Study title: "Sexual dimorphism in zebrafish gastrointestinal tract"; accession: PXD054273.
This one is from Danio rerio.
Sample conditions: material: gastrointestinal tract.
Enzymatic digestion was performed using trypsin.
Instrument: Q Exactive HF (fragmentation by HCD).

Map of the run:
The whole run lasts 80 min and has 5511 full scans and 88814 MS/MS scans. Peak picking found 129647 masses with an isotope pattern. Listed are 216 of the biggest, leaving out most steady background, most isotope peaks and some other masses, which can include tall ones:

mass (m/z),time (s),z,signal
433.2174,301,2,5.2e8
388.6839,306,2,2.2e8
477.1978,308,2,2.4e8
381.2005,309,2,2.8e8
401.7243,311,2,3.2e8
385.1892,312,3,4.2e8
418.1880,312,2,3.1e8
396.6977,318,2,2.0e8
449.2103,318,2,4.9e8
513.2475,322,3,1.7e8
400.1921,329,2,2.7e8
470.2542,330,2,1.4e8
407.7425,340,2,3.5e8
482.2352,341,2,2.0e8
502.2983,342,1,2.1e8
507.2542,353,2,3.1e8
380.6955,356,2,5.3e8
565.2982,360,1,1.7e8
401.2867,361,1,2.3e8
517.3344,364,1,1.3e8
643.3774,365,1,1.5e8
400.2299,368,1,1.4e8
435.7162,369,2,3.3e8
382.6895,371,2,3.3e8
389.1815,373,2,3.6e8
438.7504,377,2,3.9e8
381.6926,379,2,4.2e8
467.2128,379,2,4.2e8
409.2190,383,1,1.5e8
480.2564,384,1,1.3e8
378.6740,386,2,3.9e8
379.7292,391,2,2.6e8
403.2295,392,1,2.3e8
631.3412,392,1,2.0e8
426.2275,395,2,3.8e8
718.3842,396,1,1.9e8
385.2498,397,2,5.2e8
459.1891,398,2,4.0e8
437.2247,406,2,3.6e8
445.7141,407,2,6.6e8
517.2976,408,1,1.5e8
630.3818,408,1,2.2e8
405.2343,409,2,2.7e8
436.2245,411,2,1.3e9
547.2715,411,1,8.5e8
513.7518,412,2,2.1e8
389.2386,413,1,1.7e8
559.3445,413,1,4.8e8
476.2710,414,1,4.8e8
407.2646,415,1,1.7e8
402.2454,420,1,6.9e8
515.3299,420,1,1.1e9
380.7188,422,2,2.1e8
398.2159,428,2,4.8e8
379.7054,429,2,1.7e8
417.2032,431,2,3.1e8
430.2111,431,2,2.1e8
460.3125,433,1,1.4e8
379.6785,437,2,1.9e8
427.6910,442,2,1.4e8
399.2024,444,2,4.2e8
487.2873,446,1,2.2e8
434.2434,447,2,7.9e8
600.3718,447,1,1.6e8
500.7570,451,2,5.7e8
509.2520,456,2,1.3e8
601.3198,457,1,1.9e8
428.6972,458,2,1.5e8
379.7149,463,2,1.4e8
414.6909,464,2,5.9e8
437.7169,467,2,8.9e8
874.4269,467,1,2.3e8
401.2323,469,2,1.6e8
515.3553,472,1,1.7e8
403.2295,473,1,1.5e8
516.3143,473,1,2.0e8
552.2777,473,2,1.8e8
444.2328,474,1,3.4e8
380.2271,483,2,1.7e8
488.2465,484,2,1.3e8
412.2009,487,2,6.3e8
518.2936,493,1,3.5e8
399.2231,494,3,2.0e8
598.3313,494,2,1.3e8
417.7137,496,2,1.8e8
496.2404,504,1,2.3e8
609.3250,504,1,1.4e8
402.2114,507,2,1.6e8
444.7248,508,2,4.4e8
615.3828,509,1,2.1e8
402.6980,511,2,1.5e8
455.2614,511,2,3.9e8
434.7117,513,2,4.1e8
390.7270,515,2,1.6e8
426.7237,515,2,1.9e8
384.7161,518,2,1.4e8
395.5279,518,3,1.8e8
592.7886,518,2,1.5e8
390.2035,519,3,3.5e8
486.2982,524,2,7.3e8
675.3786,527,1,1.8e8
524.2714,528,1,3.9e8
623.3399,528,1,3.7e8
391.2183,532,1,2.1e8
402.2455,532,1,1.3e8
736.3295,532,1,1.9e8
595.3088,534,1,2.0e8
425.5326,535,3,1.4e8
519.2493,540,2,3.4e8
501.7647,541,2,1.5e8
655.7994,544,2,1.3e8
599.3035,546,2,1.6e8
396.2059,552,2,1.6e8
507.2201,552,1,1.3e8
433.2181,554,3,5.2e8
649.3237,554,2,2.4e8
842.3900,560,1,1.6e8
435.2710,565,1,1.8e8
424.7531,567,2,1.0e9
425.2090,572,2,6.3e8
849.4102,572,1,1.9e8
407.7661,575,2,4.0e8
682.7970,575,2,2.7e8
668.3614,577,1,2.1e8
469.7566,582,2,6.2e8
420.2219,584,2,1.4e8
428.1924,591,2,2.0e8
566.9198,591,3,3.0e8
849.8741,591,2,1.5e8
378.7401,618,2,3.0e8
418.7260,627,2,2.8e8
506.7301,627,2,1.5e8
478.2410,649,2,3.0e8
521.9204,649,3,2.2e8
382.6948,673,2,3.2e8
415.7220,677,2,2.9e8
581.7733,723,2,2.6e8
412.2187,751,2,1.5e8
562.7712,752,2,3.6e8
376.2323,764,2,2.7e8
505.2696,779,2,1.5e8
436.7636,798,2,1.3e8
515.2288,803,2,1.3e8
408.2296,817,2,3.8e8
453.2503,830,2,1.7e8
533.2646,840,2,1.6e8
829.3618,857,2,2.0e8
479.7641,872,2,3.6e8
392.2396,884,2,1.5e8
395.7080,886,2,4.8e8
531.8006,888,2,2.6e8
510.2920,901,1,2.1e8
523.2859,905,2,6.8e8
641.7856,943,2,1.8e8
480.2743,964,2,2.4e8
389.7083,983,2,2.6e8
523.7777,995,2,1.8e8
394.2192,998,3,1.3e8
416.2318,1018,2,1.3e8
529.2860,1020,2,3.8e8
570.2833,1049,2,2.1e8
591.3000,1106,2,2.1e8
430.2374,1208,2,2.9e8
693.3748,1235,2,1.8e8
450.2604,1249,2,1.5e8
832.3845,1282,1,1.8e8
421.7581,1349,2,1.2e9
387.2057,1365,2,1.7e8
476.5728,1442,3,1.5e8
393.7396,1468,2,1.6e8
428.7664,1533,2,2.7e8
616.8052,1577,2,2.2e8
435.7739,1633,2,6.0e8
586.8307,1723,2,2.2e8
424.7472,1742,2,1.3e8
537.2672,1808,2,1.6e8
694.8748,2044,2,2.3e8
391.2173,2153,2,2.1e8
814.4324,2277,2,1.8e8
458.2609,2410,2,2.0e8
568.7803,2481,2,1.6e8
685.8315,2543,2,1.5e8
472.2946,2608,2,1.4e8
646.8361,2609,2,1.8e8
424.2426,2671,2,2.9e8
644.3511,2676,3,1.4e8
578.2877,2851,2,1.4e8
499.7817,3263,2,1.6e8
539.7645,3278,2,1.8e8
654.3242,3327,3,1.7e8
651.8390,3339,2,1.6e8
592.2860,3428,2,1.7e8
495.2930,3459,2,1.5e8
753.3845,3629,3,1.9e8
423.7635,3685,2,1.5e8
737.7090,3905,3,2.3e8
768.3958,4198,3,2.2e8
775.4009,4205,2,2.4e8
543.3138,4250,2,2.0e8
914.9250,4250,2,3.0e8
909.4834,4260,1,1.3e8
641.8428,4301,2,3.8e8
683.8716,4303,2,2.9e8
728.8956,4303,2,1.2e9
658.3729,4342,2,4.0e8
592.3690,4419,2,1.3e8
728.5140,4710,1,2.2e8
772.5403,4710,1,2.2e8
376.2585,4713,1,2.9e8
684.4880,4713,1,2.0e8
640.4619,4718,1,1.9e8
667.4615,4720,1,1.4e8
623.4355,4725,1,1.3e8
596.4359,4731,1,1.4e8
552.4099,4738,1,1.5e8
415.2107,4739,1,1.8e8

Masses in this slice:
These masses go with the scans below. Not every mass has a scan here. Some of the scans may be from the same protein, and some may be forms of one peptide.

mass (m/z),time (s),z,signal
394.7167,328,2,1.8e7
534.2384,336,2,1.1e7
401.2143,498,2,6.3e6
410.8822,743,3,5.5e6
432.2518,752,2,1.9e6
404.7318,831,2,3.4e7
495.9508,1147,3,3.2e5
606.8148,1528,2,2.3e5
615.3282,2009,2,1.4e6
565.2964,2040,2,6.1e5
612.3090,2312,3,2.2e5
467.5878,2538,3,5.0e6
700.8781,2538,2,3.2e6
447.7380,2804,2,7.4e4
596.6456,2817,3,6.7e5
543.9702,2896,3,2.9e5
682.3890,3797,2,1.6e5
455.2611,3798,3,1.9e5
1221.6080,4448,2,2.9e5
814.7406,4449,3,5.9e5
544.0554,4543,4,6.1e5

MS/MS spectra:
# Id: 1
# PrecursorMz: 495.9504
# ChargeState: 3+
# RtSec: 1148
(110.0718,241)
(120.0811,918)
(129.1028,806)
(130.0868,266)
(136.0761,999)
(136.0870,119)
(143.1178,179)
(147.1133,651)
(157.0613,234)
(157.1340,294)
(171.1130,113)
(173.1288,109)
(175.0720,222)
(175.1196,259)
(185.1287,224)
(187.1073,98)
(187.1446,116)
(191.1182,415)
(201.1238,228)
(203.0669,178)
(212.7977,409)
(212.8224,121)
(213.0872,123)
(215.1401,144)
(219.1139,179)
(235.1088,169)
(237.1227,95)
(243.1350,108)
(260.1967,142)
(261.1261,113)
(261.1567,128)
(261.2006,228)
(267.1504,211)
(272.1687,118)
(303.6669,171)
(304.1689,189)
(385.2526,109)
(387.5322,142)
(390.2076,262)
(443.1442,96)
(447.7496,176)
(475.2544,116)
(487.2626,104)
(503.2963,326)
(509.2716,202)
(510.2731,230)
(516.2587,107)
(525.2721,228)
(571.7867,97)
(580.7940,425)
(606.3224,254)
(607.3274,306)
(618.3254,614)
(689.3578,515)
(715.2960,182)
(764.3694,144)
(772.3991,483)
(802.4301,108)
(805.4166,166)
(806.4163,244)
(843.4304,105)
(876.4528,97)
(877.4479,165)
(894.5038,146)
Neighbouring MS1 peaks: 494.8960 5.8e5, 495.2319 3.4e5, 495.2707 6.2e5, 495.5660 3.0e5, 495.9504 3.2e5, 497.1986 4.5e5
Shortlist:
1. KKLEGQLADLQSR (confidence 0.99)
Annotation: 129.10: b2++; 618.33: y5; 689.36: y6; 503.30: y4; 390.21: y3; 175.12: y1; 606.32: y11-H2O++; 802.43: y7

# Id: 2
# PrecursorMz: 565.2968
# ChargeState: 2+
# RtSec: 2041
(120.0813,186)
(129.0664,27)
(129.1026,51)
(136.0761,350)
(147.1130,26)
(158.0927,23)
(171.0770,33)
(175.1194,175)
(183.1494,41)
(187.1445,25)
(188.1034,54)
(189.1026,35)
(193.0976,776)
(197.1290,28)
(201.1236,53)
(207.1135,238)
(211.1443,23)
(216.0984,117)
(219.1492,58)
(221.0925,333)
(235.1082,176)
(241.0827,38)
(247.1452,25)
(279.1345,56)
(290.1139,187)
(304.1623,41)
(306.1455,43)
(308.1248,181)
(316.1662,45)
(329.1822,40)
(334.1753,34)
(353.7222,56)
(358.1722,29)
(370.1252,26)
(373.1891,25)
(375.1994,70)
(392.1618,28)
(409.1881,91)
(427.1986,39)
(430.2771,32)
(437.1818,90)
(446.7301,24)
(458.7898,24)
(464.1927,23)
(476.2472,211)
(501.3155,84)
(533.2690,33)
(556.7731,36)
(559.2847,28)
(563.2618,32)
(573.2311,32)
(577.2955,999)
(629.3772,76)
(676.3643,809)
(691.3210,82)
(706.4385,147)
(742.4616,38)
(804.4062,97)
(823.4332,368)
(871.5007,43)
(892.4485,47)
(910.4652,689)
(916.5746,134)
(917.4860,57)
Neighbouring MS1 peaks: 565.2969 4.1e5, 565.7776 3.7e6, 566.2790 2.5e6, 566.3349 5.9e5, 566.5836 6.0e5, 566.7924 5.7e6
Shortlist:
1. EEELQAALAR (confidence 0.90)
Annotation: 175.12: y1; 501.32: y5; 629.38: y6; 871.50: y8; 742.46: y7; 241.08: b2-H2O; 430.28: y4; 370.13: b3-H2O; 158.09: y1-NH3
Likely interfering peptide: GYSFVTTAER (2+, m/z 565.78): 221.09: b2; 304.16: y2; 308.12: b3; 375.20: y3; 476.25: y4; 577.30: y5; 676.36: y6; 823.43: y7; 910.47: y8

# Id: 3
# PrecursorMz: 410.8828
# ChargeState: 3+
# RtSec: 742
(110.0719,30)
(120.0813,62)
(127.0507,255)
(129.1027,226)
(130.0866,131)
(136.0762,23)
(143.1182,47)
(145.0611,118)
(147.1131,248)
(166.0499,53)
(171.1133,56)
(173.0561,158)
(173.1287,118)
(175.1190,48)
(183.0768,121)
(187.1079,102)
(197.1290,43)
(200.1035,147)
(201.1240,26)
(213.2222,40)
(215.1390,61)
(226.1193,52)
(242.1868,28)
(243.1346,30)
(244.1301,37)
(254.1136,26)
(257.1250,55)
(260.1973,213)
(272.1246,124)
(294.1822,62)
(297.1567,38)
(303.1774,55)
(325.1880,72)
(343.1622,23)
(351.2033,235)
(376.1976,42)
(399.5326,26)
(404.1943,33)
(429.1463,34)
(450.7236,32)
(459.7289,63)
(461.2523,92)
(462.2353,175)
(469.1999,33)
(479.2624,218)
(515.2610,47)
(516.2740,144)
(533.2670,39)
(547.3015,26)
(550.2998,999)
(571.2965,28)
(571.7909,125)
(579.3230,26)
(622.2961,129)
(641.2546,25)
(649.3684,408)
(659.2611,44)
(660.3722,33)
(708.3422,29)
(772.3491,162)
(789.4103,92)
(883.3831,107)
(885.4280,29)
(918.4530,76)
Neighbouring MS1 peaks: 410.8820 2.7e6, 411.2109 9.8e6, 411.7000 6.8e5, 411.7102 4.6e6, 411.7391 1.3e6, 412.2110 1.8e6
Shortlist:
1. AQLEEERDLK (confidence 0.99)
Annotation: 147.11: y1; 129.10: y1-H2O; 260.20: y2; 200.10: b2; 516.27: y8++; 130.09: y1-NH3; 571.79: y9-NH3++; 183.08: b2-NH3; 789.41: y6; 918.45: y7; 459.73: y7++; 660.37: y5; 450.72: y7-H2O++; 571.30: y9-H2O++; 242.19: y2-H2O

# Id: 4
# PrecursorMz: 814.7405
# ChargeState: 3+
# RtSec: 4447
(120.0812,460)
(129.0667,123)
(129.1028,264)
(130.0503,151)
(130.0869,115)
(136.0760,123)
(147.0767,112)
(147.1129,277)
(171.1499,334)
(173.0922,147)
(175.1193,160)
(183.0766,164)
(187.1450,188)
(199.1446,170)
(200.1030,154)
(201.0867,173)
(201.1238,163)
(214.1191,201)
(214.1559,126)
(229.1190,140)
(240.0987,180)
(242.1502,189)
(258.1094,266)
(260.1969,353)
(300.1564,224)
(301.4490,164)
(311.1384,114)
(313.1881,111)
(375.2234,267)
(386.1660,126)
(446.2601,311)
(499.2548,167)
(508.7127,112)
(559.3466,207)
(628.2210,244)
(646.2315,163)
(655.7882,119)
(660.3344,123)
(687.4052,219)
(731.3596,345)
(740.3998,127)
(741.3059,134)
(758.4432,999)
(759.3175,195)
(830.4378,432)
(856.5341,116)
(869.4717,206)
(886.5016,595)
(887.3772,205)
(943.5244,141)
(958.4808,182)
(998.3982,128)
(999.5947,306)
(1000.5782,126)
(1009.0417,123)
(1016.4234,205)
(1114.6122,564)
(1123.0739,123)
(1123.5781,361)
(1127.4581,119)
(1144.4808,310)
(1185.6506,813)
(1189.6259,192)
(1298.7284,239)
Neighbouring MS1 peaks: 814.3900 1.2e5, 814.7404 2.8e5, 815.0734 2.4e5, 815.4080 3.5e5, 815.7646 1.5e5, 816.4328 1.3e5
Shortlist:
1. EAESNDLQEQIADLQAQIADLK (confidence 0.99)
Annotation: 758.44: y7; 1185.65: y11; 886.50: y8; 1114.61: y10; 260.20: y2; 446.26: y4; 1144.48: b10; 999.59: y9; 147.11: y1; 375.22: y3; 258.11: internal-QE; 129.10: y1-H2O; 628.22: b6-H2O; 1298.73: y12; 300.16: internal-IAD; 687.41: y6; 559.35: y5; 869.47: y8-NH3; 1016.42: b9; 887.38: b8; 759.32: b7; 242.15: internal-LQ; 240.10: internal-QE-H2O; 201.09: b2; 499.25: internal-LQEQ; 183.08: b2-H2O; 646.23: b6; 201.12: internal-DL-CO; 200.10: internal-QA; 173.09: a2; 229.12: internal-DL; 741.31: b7-H2O; 998.40: b9-H2O; 214.16: internal-LQ-CO; 386.17: internal-QEQ; 1127.46: b10-NH3; 130.09: y1-NH3; 313.19: internal-QIA

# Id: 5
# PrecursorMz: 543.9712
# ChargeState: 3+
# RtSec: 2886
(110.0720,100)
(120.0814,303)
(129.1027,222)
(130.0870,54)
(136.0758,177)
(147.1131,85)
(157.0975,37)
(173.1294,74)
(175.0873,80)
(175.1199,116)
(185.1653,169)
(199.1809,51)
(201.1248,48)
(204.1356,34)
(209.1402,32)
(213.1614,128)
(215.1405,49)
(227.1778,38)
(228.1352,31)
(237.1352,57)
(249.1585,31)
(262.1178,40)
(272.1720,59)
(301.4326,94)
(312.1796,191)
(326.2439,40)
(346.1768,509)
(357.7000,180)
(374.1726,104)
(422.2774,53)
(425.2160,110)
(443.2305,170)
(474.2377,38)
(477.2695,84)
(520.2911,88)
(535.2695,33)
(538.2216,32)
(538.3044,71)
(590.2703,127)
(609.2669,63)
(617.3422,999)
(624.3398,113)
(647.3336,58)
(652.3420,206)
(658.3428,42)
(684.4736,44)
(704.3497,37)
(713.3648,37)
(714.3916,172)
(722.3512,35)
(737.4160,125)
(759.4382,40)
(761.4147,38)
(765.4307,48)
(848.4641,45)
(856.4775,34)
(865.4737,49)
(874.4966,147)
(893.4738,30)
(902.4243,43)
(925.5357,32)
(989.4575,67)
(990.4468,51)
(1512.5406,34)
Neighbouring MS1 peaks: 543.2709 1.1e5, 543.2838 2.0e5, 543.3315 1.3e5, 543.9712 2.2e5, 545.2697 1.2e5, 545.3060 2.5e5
Shortlist:
1. HVSTLNIQLSDFKK (confidence 0.99)
Annotation: 120.08: Imm-F; 129.10: y1-H2O; 652.34: b6; 737.42: y6; 624.34: y5; 425.22: b4; 110.07: Imm-H; 520.29: b5-H2O; 147.11: y1; 538.30: b5; 237.14: b2; 130.09: y1-NH3; 422.28: y3; 865.47: y7; 765.43: b7; 848.46: y7-NH3; 209.14: a2; 893.47: b8

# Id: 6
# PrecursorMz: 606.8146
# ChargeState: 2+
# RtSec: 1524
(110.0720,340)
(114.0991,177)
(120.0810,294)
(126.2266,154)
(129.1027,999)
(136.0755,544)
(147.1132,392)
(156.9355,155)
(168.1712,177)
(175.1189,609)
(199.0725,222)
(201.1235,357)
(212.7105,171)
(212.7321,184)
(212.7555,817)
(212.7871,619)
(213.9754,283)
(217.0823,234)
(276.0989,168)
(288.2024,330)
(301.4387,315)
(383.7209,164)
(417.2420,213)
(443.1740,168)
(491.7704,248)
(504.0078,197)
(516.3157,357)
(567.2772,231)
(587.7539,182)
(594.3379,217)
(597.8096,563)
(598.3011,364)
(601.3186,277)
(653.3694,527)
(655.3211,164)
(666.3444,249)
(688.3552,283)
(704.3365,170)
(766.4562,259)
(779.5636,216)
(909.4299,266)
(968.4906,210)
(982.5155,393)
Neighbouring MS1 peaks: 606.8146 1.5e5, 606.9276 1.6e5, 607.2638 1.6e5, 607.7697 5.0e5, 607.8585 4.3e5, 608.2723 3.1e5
Shortlist:
1. ETSELHVELR (confidence 0.99)
Annotation: 175.12: y1; 597.81: parent-H2O++; 653.37: y5; 982.52: y8; 598.30: parent-NH3++; 516.32: y4; 110.07: Imm-H; 288.20: y2; 766.46: y6; 491.77: y8++; 417.24: y3

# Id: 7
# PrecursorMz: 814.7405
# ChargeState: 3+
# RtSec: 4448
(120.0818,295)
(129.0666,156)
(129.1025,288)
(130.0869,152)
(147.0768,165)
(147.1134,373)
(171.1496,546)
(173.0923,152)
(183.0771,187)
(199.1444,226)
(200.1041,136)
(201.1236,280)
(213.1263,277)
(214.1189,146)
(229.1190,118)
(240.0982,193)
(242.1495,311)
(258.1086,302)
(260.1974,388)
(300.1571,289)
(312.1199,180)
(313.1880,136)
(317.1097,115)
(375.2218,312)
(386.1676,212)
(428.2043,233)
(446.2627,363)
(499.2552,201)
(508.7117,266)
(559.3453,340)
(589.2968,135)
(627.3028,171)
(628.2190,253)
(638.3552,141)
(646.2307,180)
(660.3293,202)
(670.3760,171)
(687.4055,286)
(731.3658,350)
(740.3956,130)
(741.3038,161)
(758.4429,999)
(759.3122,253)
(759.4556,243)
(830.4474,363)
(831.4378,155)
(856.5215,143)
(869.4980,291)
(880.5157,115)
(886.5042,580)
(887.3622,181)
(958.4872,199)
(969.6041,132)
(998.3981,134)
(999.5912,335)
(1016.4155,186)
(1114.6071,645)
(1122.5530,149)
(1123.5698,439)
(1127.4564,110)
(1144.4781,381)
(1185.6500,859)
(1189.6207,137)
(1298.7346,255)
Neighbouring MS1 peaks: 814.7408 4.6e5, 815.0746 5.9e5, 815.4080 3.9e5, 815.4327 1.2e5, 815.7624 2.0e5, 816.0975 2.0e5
Same precursor as scan 4 and at about the same time. Recurring here: scan 4's y5, y6, y7, y8, y9, y10, y11 and y12.
Shortlist:
1. EAESNDLQEQIADLQAQIADLK (confidence 0.99)
Annotation: 758.44: y7; 1185.65: y11; 1114.61: y10; 886.50: y8; 260.20: y2; 1144.48: b10; 147.11: y1; 446.26: y4; 559.35: y5; 999.59: y9; 375.22: y3; 242.15: internal-LQ; 258.11: internal-QE; 300.16: internal-IAD; 129.10: y1-H2O; 687.41: y6; 201.12: internal-DL-CO; 1298.73: y12; 759.31: b7; 628.22: b6-H2O; 386.17: internal-QEQ; 499.26: internal-LQEQ; 240.10: internal-QE-H2O; 183.08: b2-H2O; 1016.42: b9; 646.23: b6; 312.12: b3-H2O; 670.38: y6-NH3; 741.30: b7-H2O; 130.09: y1-NH3; 173.09: a2; 200.10: internal-QA; 313.19: internal-QIA; 998.40: b9-H2O; 229.12: internal-DL; 317.11: internal-SND; 1127.46: b10-NH3

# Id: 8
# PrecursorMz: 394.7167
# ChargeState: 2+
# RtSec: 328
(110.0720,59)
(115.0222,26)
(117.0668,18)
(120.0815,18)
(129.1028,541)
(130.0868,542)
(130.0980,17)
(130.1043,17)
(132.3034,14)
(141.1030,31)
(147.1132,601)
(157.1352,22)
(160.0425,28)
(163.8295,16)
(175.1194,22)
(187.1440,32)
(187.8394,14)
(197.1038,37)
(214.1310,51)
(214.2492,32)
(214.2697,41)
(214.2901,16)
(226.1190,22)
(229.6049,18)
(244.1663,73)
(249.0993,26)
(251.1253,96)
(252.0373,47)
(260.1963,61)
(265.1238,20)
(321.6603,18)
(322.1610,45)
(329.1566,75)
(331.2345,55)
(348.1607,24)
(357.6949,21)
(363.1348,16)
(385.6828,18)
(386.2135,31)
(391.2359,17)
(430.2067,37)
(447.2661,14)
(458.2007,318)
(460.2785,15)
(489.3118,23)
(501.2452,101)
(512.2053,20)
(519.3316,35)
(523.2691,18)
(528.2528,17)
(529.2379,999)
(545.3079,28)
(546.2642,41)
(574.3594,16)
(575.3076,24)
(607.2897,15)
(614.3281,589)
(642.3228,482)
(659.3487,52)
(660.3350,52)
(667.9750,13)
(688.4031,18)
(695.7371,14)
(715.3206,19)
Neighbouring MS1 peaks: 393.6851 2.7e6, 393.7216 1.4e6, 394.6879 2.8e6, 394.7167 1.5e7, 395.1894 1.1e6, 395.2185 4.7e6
Shortlist:
1. GRDEAIK (confidence 0.95)
Annotation: 529.24: b5; 147.11: y1; 614.33: a6; 130.09: y1-NH3; 129.10: y1-H2O; 642.32: b6; 458.20: b4; 501.25: a5; 329.16: b3; 260.20: y2; 331.23: y3; 214.13: b2; 197.10: b2-NH3; 430.21: a4; 575.31: y5; 357.69: y6-NH3++; 512.21: b5-NH3; 265.12: b5++; 321.66: b6++; 229.60: b4++; 130.10: y1-H2O isotope; 460.28: y4

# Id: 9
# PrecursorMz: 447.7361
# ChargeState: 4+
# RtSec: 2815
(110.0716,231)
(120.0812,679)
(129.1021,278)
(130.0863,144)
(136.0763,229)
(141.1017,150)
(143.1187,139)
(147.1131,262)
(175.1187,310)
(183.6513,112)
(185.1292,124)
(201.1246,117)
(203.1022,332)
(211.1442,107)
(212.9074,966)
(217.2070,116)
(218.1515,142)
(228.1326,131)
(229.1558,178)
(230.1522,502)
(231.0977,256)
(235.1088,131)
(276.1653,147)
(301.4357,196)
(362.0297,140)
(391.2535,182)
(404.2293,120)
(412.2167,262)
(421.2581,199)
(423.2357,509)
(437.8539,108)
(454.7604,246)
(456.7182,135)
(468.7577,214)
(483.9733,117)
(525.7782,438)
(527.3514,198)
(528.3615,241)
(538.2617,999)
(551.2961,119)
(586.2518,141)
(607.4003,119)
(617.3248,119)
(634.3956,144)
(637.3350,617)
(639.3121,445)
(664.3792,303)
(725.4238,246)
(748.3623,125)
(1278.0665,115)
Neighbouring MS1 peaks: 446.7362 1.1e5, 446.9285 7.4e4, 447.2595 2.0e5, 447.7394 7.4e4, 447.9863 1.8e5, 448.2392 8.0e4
Shortlist:
1. KVC(+57.02)HLQGINVTDFTR (confidence 0.99)
Annotation: 538.26: y4; 120.08: Imm-F; 423.24: y3; 639.31: y5; 525.78: b9++; 175.12: y1; 412.22: b7++; 110.07: Imm-H; 468.76: b8++; 276.17: y2; 748.36: b13-NH3++; 617.32: b11-NH3++; 211.14: b2-NH3

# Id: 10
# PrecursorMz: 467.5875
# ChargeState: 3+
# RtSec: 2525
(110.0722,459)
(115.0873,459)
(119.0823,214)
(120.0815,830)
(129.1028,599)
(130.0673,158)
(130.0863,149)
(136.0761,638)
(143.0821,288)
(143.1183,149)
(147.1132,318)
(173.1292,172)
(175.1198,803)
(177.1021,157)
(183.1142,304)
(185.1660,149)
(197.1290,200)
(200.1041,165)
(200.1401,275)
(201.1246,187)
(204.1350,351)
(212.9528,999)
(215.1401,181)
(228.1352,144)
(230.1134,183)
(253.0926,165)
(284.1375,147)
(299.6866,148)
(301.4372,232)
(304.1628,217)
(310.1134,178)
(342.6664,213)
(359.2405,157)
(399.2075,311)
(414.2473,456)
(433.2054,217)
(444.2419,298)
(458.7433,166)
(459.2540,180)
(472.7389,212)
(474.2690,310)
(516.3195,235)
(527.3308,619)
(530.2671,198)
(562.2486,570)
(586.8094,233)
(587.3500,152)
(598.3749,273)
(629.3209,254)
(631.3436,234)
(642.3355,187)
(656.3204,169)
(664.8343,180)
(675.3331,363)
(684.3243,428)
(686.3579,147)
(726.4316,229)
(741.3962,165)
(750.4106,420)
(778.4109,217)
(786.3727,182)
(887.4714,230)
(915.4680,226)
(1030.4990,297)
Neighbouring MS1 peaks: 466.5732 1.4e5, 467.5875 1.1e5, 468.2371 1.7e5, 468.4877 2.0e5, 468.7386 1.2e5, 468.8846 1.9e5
Shortlist:
1. RTGVLAQLEEER (confidence 0.99)
Annotation: 175.12: y1; 527.33: b5; 562.25: y4; 414.25: b4; 675.33: y5; 598.37: b6; 726.43: b7; 304.16: y2; 433.21: y3; 786.37: y6-NH3; 299.69: b6++

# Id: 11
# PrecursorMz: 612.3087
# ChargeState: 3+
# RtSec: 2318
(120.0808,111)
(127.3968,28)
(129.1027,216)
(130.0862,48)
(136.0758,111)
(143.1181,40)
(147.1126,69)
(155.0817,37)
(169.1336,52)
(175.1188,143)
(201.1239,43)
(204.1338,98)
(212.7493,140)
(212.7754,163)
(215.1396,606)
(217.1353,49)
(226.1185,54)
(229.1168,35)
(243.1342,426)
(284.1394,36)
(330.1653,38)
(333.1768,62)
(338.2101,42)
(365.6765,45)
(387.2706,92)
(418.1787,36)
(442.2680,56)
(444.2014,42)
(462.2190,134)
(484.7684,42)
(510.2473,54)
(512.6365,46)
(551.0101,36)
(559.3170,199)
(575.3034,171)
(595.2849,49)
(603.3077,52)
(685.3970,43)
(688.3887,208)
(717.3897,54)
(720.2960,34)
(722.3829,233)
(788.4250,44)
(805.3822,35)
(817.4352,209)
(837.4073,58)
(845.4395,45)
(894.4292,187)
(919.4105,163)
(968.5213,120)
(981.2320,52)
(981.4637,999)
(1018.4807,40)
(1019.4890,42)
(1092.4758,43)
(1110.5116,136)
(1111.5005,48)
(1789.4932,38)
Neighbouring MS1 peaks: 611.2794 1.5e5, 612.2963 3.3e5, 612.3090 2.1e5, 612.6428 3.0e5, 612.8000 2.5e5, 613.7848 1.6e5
Shortlist:
1. KLEEM(+15.99)TGNVELLEEGK (confidence 0.99)
Annotation: 129.10: y1-H2O; 817.44: y7; 688.39: y6; 575.30: y5; 919.41: b8; 462.22: y4; 204.13: y2; 147.11: y1; 333.18: y3; 130.09: y1-NH3; 365.68: b6-H2O++; 1019.49: b9 isotope; 1018.48: b9; 805.38: b7
Likely interfering peptide: LESGDYGDLVR (2+, m/z 612.30): 175.12: y1; 243.13: b2; 330.17: b3; 387.27: y3; 559.32: y5; 722.38: y6; 837.41: y7; 894.43: y8; 981.46: y9; 1110.51: y10

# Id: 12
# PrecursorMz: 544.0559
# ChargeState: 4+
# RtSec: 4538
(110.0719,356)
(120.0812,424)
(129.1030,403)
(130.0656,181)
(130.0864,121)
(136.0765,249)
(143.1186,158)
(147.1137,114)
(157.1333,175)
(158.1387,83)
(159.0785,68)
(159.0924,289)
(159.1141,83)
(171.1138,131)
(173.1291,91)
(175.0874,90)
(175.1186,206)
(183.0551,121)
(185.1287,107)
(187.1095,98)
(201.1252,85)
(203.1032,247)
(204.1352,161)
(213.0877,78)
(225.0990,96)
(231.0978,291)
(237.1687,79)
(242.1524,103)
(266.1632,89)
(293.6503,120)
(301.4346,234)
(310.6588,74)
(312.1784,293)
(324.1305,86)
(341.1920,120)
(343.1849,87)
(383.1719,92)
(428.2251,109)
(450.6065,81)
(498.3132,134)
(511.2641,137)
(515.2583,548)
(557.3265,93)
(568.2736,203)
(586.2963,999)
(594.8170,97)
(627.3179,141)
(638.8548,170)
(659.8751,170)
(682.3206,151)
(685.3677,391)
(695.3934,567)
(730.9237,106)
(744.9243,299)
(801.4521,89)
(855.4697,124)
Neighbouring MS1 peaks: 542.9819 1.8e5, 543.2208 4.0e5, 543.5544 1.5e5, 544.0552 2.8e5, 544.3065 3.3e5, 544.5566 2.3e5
Shortlist:
1. TENTKKVIQYLAVVASSH(+57.02)K (confidence 0.75)
2. another sequence or form (confidence 0.25)
Annotation: 586.30: y5; 695.39: b12++; 515.26: y4; 129.10: y1-H2O; 685.37: y6; 110.07: Imm-H; 744.92: b13++; 231.10: b2; 136.08: Imm-Y; 203.10: a2; 157.13: internal-LA-CO; 659.88: b11++; 143.12: internal-AV-CO; 171.11: internal-AV; 855.47: y8; 130.09: y1-NH3; 293.65: y5++; 341.19: y2; 147.11: y1; 428.23: y3; 185.13: internal-LA; 242.15: internal-IQ; 594.82: b10-NH3++; 801.45: b7; 343.18: y6++; 213.09: b2-H2O; 159.08: internal-AS

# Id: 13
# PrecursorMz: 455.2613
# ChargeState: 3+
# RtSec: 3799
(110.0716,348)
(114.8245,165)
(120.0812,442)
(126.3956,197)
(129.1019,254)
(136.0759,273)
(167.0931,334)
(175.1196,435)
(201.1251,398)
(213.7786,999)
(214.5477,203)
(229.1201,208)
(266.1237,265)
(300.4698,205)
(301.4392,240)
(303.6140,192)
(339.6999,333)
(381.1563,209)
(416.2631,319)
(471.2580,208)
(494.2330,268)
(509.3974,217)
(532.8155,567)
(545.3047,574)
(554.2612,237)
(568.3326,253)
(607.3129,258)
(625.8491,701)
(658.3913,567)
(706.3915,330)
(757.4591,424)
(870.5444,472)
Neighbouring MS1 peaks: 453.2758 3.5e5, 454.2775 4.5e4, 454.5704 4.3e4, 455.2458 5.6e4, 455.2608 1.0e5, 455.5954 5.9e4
Shortlist:
1. LDAH(+57.02)LVLEQLR (confidence 0.90)
Annotation: 625.85: y10++; 545.30: y4; 532.82: y8++; 658.39: y5; 870.54: y7; 175.12: y1; 757.46: y6; 201.13: a2; 110.07: Imm-H; 706.39: b6; 416.26: y3; 494.23: b4; 266.12: internal-AH(+57.02); 568.33: y9++; 381.16: internal-DAH(+57.02); 229.12: b2

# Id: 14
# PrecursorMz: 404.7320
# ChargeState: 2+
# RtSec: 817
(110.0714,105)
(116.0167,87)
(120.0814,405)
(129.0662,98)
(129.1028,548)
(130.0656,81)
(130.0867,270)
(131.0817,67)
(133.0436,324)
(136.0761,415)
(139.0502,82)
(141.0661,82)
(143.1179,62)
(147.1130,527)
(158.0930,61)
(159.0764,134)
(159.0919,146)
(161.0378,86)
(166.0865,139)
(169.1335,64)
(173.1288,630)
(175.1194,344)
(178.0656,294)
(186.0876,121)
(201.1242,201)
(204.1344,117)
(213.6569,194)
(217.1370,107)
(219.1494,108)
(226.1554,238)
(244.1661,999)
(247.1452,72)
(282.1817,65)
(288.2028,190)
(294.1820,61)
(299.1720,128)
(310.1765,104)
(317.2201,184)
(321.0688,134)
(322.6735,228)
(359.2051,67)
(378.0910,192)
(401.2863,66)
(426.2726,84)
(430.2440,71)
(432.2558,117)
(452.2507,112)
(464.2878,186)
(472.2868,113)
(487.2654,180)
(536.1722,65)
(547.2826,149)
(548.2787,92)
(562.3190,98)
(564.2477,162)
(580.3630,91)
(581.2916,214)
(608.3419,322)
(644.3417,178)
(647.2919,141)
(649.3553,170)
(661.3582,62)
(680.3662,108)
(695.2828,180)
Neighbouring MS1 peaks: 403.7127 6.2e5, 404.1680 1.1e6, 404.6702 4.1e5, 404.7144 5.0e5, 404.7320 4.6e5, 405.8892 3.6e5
Shortlist: no confident match

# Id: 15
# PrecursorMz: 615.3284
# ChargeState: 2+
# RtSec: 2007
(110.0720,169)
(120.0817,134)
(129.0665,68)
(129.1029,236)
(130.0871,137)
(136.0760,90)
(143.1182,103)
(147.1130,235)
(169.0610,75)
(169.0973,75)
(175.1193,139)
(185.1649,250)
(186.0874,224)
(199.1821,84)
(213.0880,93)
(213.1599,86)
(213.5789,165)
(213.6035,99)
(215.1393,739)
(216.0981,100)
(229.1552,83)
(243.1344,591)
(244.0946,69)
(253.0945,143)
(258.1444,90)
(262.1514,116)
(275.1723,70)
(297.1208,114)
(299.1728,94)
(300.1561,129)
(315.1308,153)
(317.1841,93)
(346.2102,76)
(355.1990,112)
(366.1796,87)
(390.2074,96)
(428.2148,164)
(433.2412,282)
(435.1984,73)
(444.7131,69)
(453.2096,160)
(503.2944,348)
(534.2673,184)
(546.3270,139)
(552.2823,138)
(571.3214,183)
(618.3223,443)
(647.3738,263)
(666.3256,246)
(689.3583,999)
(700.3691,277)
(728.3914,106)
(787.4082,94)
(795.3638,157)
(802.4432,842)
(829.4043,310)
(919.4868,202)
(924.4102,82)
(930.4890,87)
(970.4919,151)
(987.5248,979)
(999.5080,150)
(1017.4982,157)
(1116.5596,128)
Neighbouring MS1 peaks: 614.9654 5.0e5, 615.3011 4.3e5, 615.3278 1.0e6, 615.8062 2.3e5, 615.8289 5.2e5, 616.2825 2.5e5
Compared with scan 1, this peptide measures about 256.19 Da lighter. Shared peaks include that scan's y1, y3, y4, y5, y6 and y7.
Shortlist:
1. LEGQLADLQSR (confidence 0.99)
Annotation: 689.36: y6; 987.52: y9; 802.44: y7; 215.14: a2; 243.13: b2; 618.32: y5; 503.29: y4; 186.09: internal-GQ; 428.21: b4; 315.13: internal-EGQ; 970.49: y9-NH3; 175.12: y1; 300.16: b3; 1116.56: y10; 262.15: y2; 297.12: internal-EGQ-H2O; 216.10: internal-QS; 390.21: y3; 299.17: internal-GQL
Likely interfering peptide: HDLSVNEEGSQTISAQK (3+, m/z 614.97): 147.11: y1; 253.09: b2; 275.17: y2; 346.21: y3; 366.18: b3; 433.24: y4; 453.21: b4; 546.33: y5; 552.28: b5; 647.37: y6; 666.33: b6; 795.36: b7; 919.49: y9; 924.41: b8

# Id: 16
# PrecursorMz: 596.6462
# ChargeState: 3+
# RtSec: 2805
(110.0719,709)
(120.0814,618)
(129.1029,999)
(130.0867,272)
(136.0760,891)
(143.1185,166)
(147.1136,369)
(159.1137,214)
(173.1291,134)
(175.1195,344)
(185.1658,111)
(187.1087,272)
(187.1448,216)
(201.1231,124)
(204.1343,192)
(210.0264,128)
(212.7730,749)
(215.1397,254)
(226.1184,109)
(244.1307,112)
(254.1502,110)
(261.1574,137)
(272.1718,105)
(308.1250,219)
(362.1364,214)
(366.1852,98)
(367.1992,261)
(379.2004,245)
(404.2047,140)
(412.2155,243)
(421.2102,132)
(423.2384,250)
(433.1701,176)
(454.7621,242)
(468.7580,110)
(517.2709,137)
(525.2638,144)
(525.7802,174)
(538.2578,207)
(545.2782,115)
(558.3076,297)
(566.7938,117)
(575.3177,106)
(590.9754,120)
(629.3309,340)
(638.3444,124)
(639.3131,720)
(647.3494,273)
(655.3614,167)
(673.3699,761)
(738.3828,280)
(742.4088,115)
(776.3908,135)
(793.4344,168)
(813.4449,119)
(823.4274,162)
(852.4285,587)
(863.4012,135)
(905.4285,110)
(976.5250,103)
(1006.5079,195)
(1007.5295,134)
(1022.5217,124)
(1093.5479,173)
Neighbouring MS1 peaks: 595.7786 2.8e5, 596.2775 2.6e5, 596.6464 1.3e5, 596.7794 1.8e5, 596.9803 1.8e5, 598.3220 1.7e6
The same neutral mass as scan 9, at another charge and at about the same time. Recurring here: scan 9's b7++, b8++, b9++, y1, y3, y4 and y5.
Shortlist:
1. KVC(+57.02)HLQGINVTDFTR (confidence 0.99)
Annotation: 639.31: y5; 110.07: Imm-H; 120.08: Imm-F; 852.43: y7; 175.12: y1; 738.38: y6; 423.24: y3; 412.22: b7++; 538.26: y4; 525.78: b9++; 823.43: b7; 525.26: b4; 517.27: b9-NH3++; 1022.52: y9; 638.34: b5; 590.98: parent-NH3+++; 566.79: b10-NH3++; 468.76: b8++; 575.32: b10++

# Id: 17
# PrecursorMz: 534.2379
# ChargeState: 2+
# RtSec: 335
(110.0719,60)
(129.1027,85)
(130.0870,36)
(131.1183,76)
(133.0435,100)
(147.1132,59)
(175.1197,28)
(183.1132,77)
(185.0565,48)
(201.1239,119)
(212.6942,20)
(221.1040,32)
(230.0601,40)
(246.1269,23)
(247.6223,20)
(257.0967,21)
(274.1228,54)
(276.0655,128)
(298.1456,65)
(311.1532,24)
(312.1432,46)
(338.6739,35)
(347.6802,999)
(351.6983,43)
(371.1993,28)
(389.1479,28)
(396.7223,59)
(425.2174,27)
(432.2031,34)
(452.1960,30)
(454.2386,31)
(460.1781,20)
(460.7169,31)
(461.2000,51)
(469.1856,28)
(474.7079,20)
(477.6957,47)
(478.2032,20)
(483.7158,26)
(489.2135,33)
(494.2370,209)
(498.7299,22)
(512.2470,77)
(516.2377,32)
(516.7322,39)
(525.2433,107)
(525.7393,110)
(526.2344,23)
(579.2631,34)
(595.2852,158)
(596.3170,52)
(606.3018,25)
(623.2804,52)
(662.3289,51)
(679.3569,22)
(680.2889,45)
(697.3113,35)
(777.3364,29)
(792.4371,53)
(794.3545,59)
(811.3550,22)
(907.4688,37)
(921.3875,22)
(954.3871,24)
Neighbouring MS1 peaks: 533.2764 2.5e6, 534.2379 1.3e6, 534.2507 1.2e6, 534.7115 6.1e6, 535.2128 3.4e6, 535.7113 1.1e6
Shortlist:
1. LC(+57.02)NTHANHT (confidence 0.85)
2. another sequence or form (confidence 0.15)
Annotation: 133.04: Imm-C(cam); 110.07: Imm-H; 794.35: y7; 274.12: b2; 477.70: y8++; 680.29: b6-NH3; 697.31: b6; 579.26: y5; 489.21: b4; 777.34: y7-NH3; 469.19: y8-NH3++; 954.39: y8; 246.13: a2; 811.36: b7; 474.71: b8++

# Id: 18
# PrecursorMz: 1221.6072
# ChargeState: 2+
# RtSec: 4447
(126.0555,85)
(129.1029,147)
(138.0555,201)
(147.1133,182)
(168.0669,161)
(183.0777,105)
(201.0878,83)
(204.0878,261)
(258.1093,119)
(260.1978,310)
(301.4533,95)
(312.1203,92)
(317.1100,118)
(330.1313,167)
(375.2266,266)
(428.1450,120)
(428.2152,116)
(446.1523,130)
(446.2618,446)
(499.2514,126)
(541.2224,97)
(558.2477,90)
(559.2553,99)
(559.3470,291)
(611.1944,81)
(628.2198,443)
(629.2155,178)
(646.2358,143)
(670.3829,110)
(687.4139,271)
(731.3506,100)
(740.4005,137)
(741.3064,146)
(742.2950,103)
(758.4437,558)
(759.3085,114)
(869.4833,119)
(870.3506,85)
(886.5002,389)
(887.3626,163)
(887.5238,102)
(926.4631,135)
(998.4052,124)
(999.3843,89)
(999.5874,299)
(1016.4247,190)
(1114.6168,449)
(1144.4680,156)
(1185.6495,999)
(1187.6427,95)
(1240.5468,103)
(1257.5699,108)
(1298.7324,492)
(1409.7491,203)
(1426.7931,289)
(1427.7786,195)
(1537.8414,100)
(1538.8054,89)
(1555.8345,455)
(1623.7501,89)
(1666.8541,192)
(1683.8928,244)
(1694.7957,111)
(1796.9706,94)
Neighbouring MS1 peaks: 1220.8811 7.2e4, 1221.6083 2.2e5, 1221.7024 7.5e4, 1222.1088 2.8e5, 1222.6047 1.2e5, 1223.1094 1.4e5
The same neutral mass as scan 4, at another charge and at about the same time. Shared peaks include scan 4's y5, y6, y7, y8, y9, y10, y11 and y12.
Shortlist:
1. EAESNDLQEQIADLQAQIADLK (confidence 0.99)
Annotation: 1185.65: y11; 758.44: y7; 1298.73: y12; 1555.83: y14; 1114.62: y10; 446.26: y4; 628.22: b6-H2O; 886.50: y8; 260.20: y2; 999.59: y9; 559.35: y5; 1426.79: y13; 687.41: y6; 375.23: y3; 1683.89: y15; 1409.75: y13-NH3; 1666.85: y15-NH3; 1016.42: b9; 147.11: y1; 629.22: b6-NH3; 330.13: b3; 1144.47: b10; 129.10: y1-H2O; 741.31: b7-H2O; 646.24: b6; 446.15: internal-ESND; 499.25: internal-LQEQ; 998.41: b9-H2O; 258.11: internal-QE; 869.48: y8-NH3; 317.11: internal-SND; 428.22: internal-QIAD; 759.31: b7; 670.38: y6-NH3; 1257.57: b11; 183.08: b2-H2O; 1240.55: b11-NH3; 742.30: b7-NH3; 1537.84: y14-H2O; 1796.97: y16; 312.12: b3-H2O; 999.38: b9-NH3; 1538.81: y14-NH3; 870.35: b8-NH3; 201.09: b2

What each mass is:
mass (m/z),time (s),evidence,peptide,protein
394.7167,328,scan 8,GRDEAIK,myh11a
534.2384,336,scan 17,LC(+57.02)NTHANHT,myh11a
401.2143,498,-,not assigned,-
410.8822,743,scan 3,AQLEEERDLK,myh11a
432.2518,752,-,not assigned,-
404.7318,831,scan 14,not assigned,-
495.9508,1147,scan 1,KKLEGQLADLQSR,myh11a
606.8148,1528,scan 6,ETSELHVELR,myh11a
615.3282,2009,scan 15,LEGQLADLQSR,myh11a
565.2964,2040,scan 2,EEELQAALAR,myh11a
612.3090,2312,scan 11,KLEEM(+15.99)TGNVELLEEGK,myh11a
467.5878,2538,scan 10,RTGVLAQLEEER,myh11a
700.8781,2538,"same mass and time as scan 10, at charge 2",RTGVLAQLEEER,myh11a
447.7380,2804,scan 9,KVC(+57.02)HLQGINVTDFTR,myh11a
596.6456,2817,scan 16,KVC(+57.02)HLQGINVTDFTR,myh11a
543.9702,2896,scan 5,HVSTLNIQLSDFKK,myh11a
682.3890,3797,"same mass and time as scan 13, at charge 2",LDAH(+57.02)LVLEQLR,myh11a
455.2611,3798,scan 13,LDAH(+57.02)LVLEQLR,myh11a
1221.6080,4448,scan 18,EAESNDLQEQIADLQAQIADLK,myh11a
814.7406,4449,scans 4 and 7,EAESNDLQEQIADLQAQIADLK,myh11a
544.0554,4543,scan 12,TENTKKVIQYLAVVASSH(+57.02)K (uncertain),"myh11a, if the peptide is right"

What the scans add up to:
- Scans 1, 2, 3, 4, 5, 6, 7, 8, 9, 10, 11, 13, 15, 16, 17 and 18: 13 peptides of Myosin-11a isoform X1 (myh11a, A0A8M9QFE6). These scans cover residues 387-401, 560-568, 697-707, 778-792, 1068-1089, 1096-1105, 1239-1248, 1262-1274, 1372-1401 and 1646-1652 of its 1983 residues. Scan 12 may belong here too.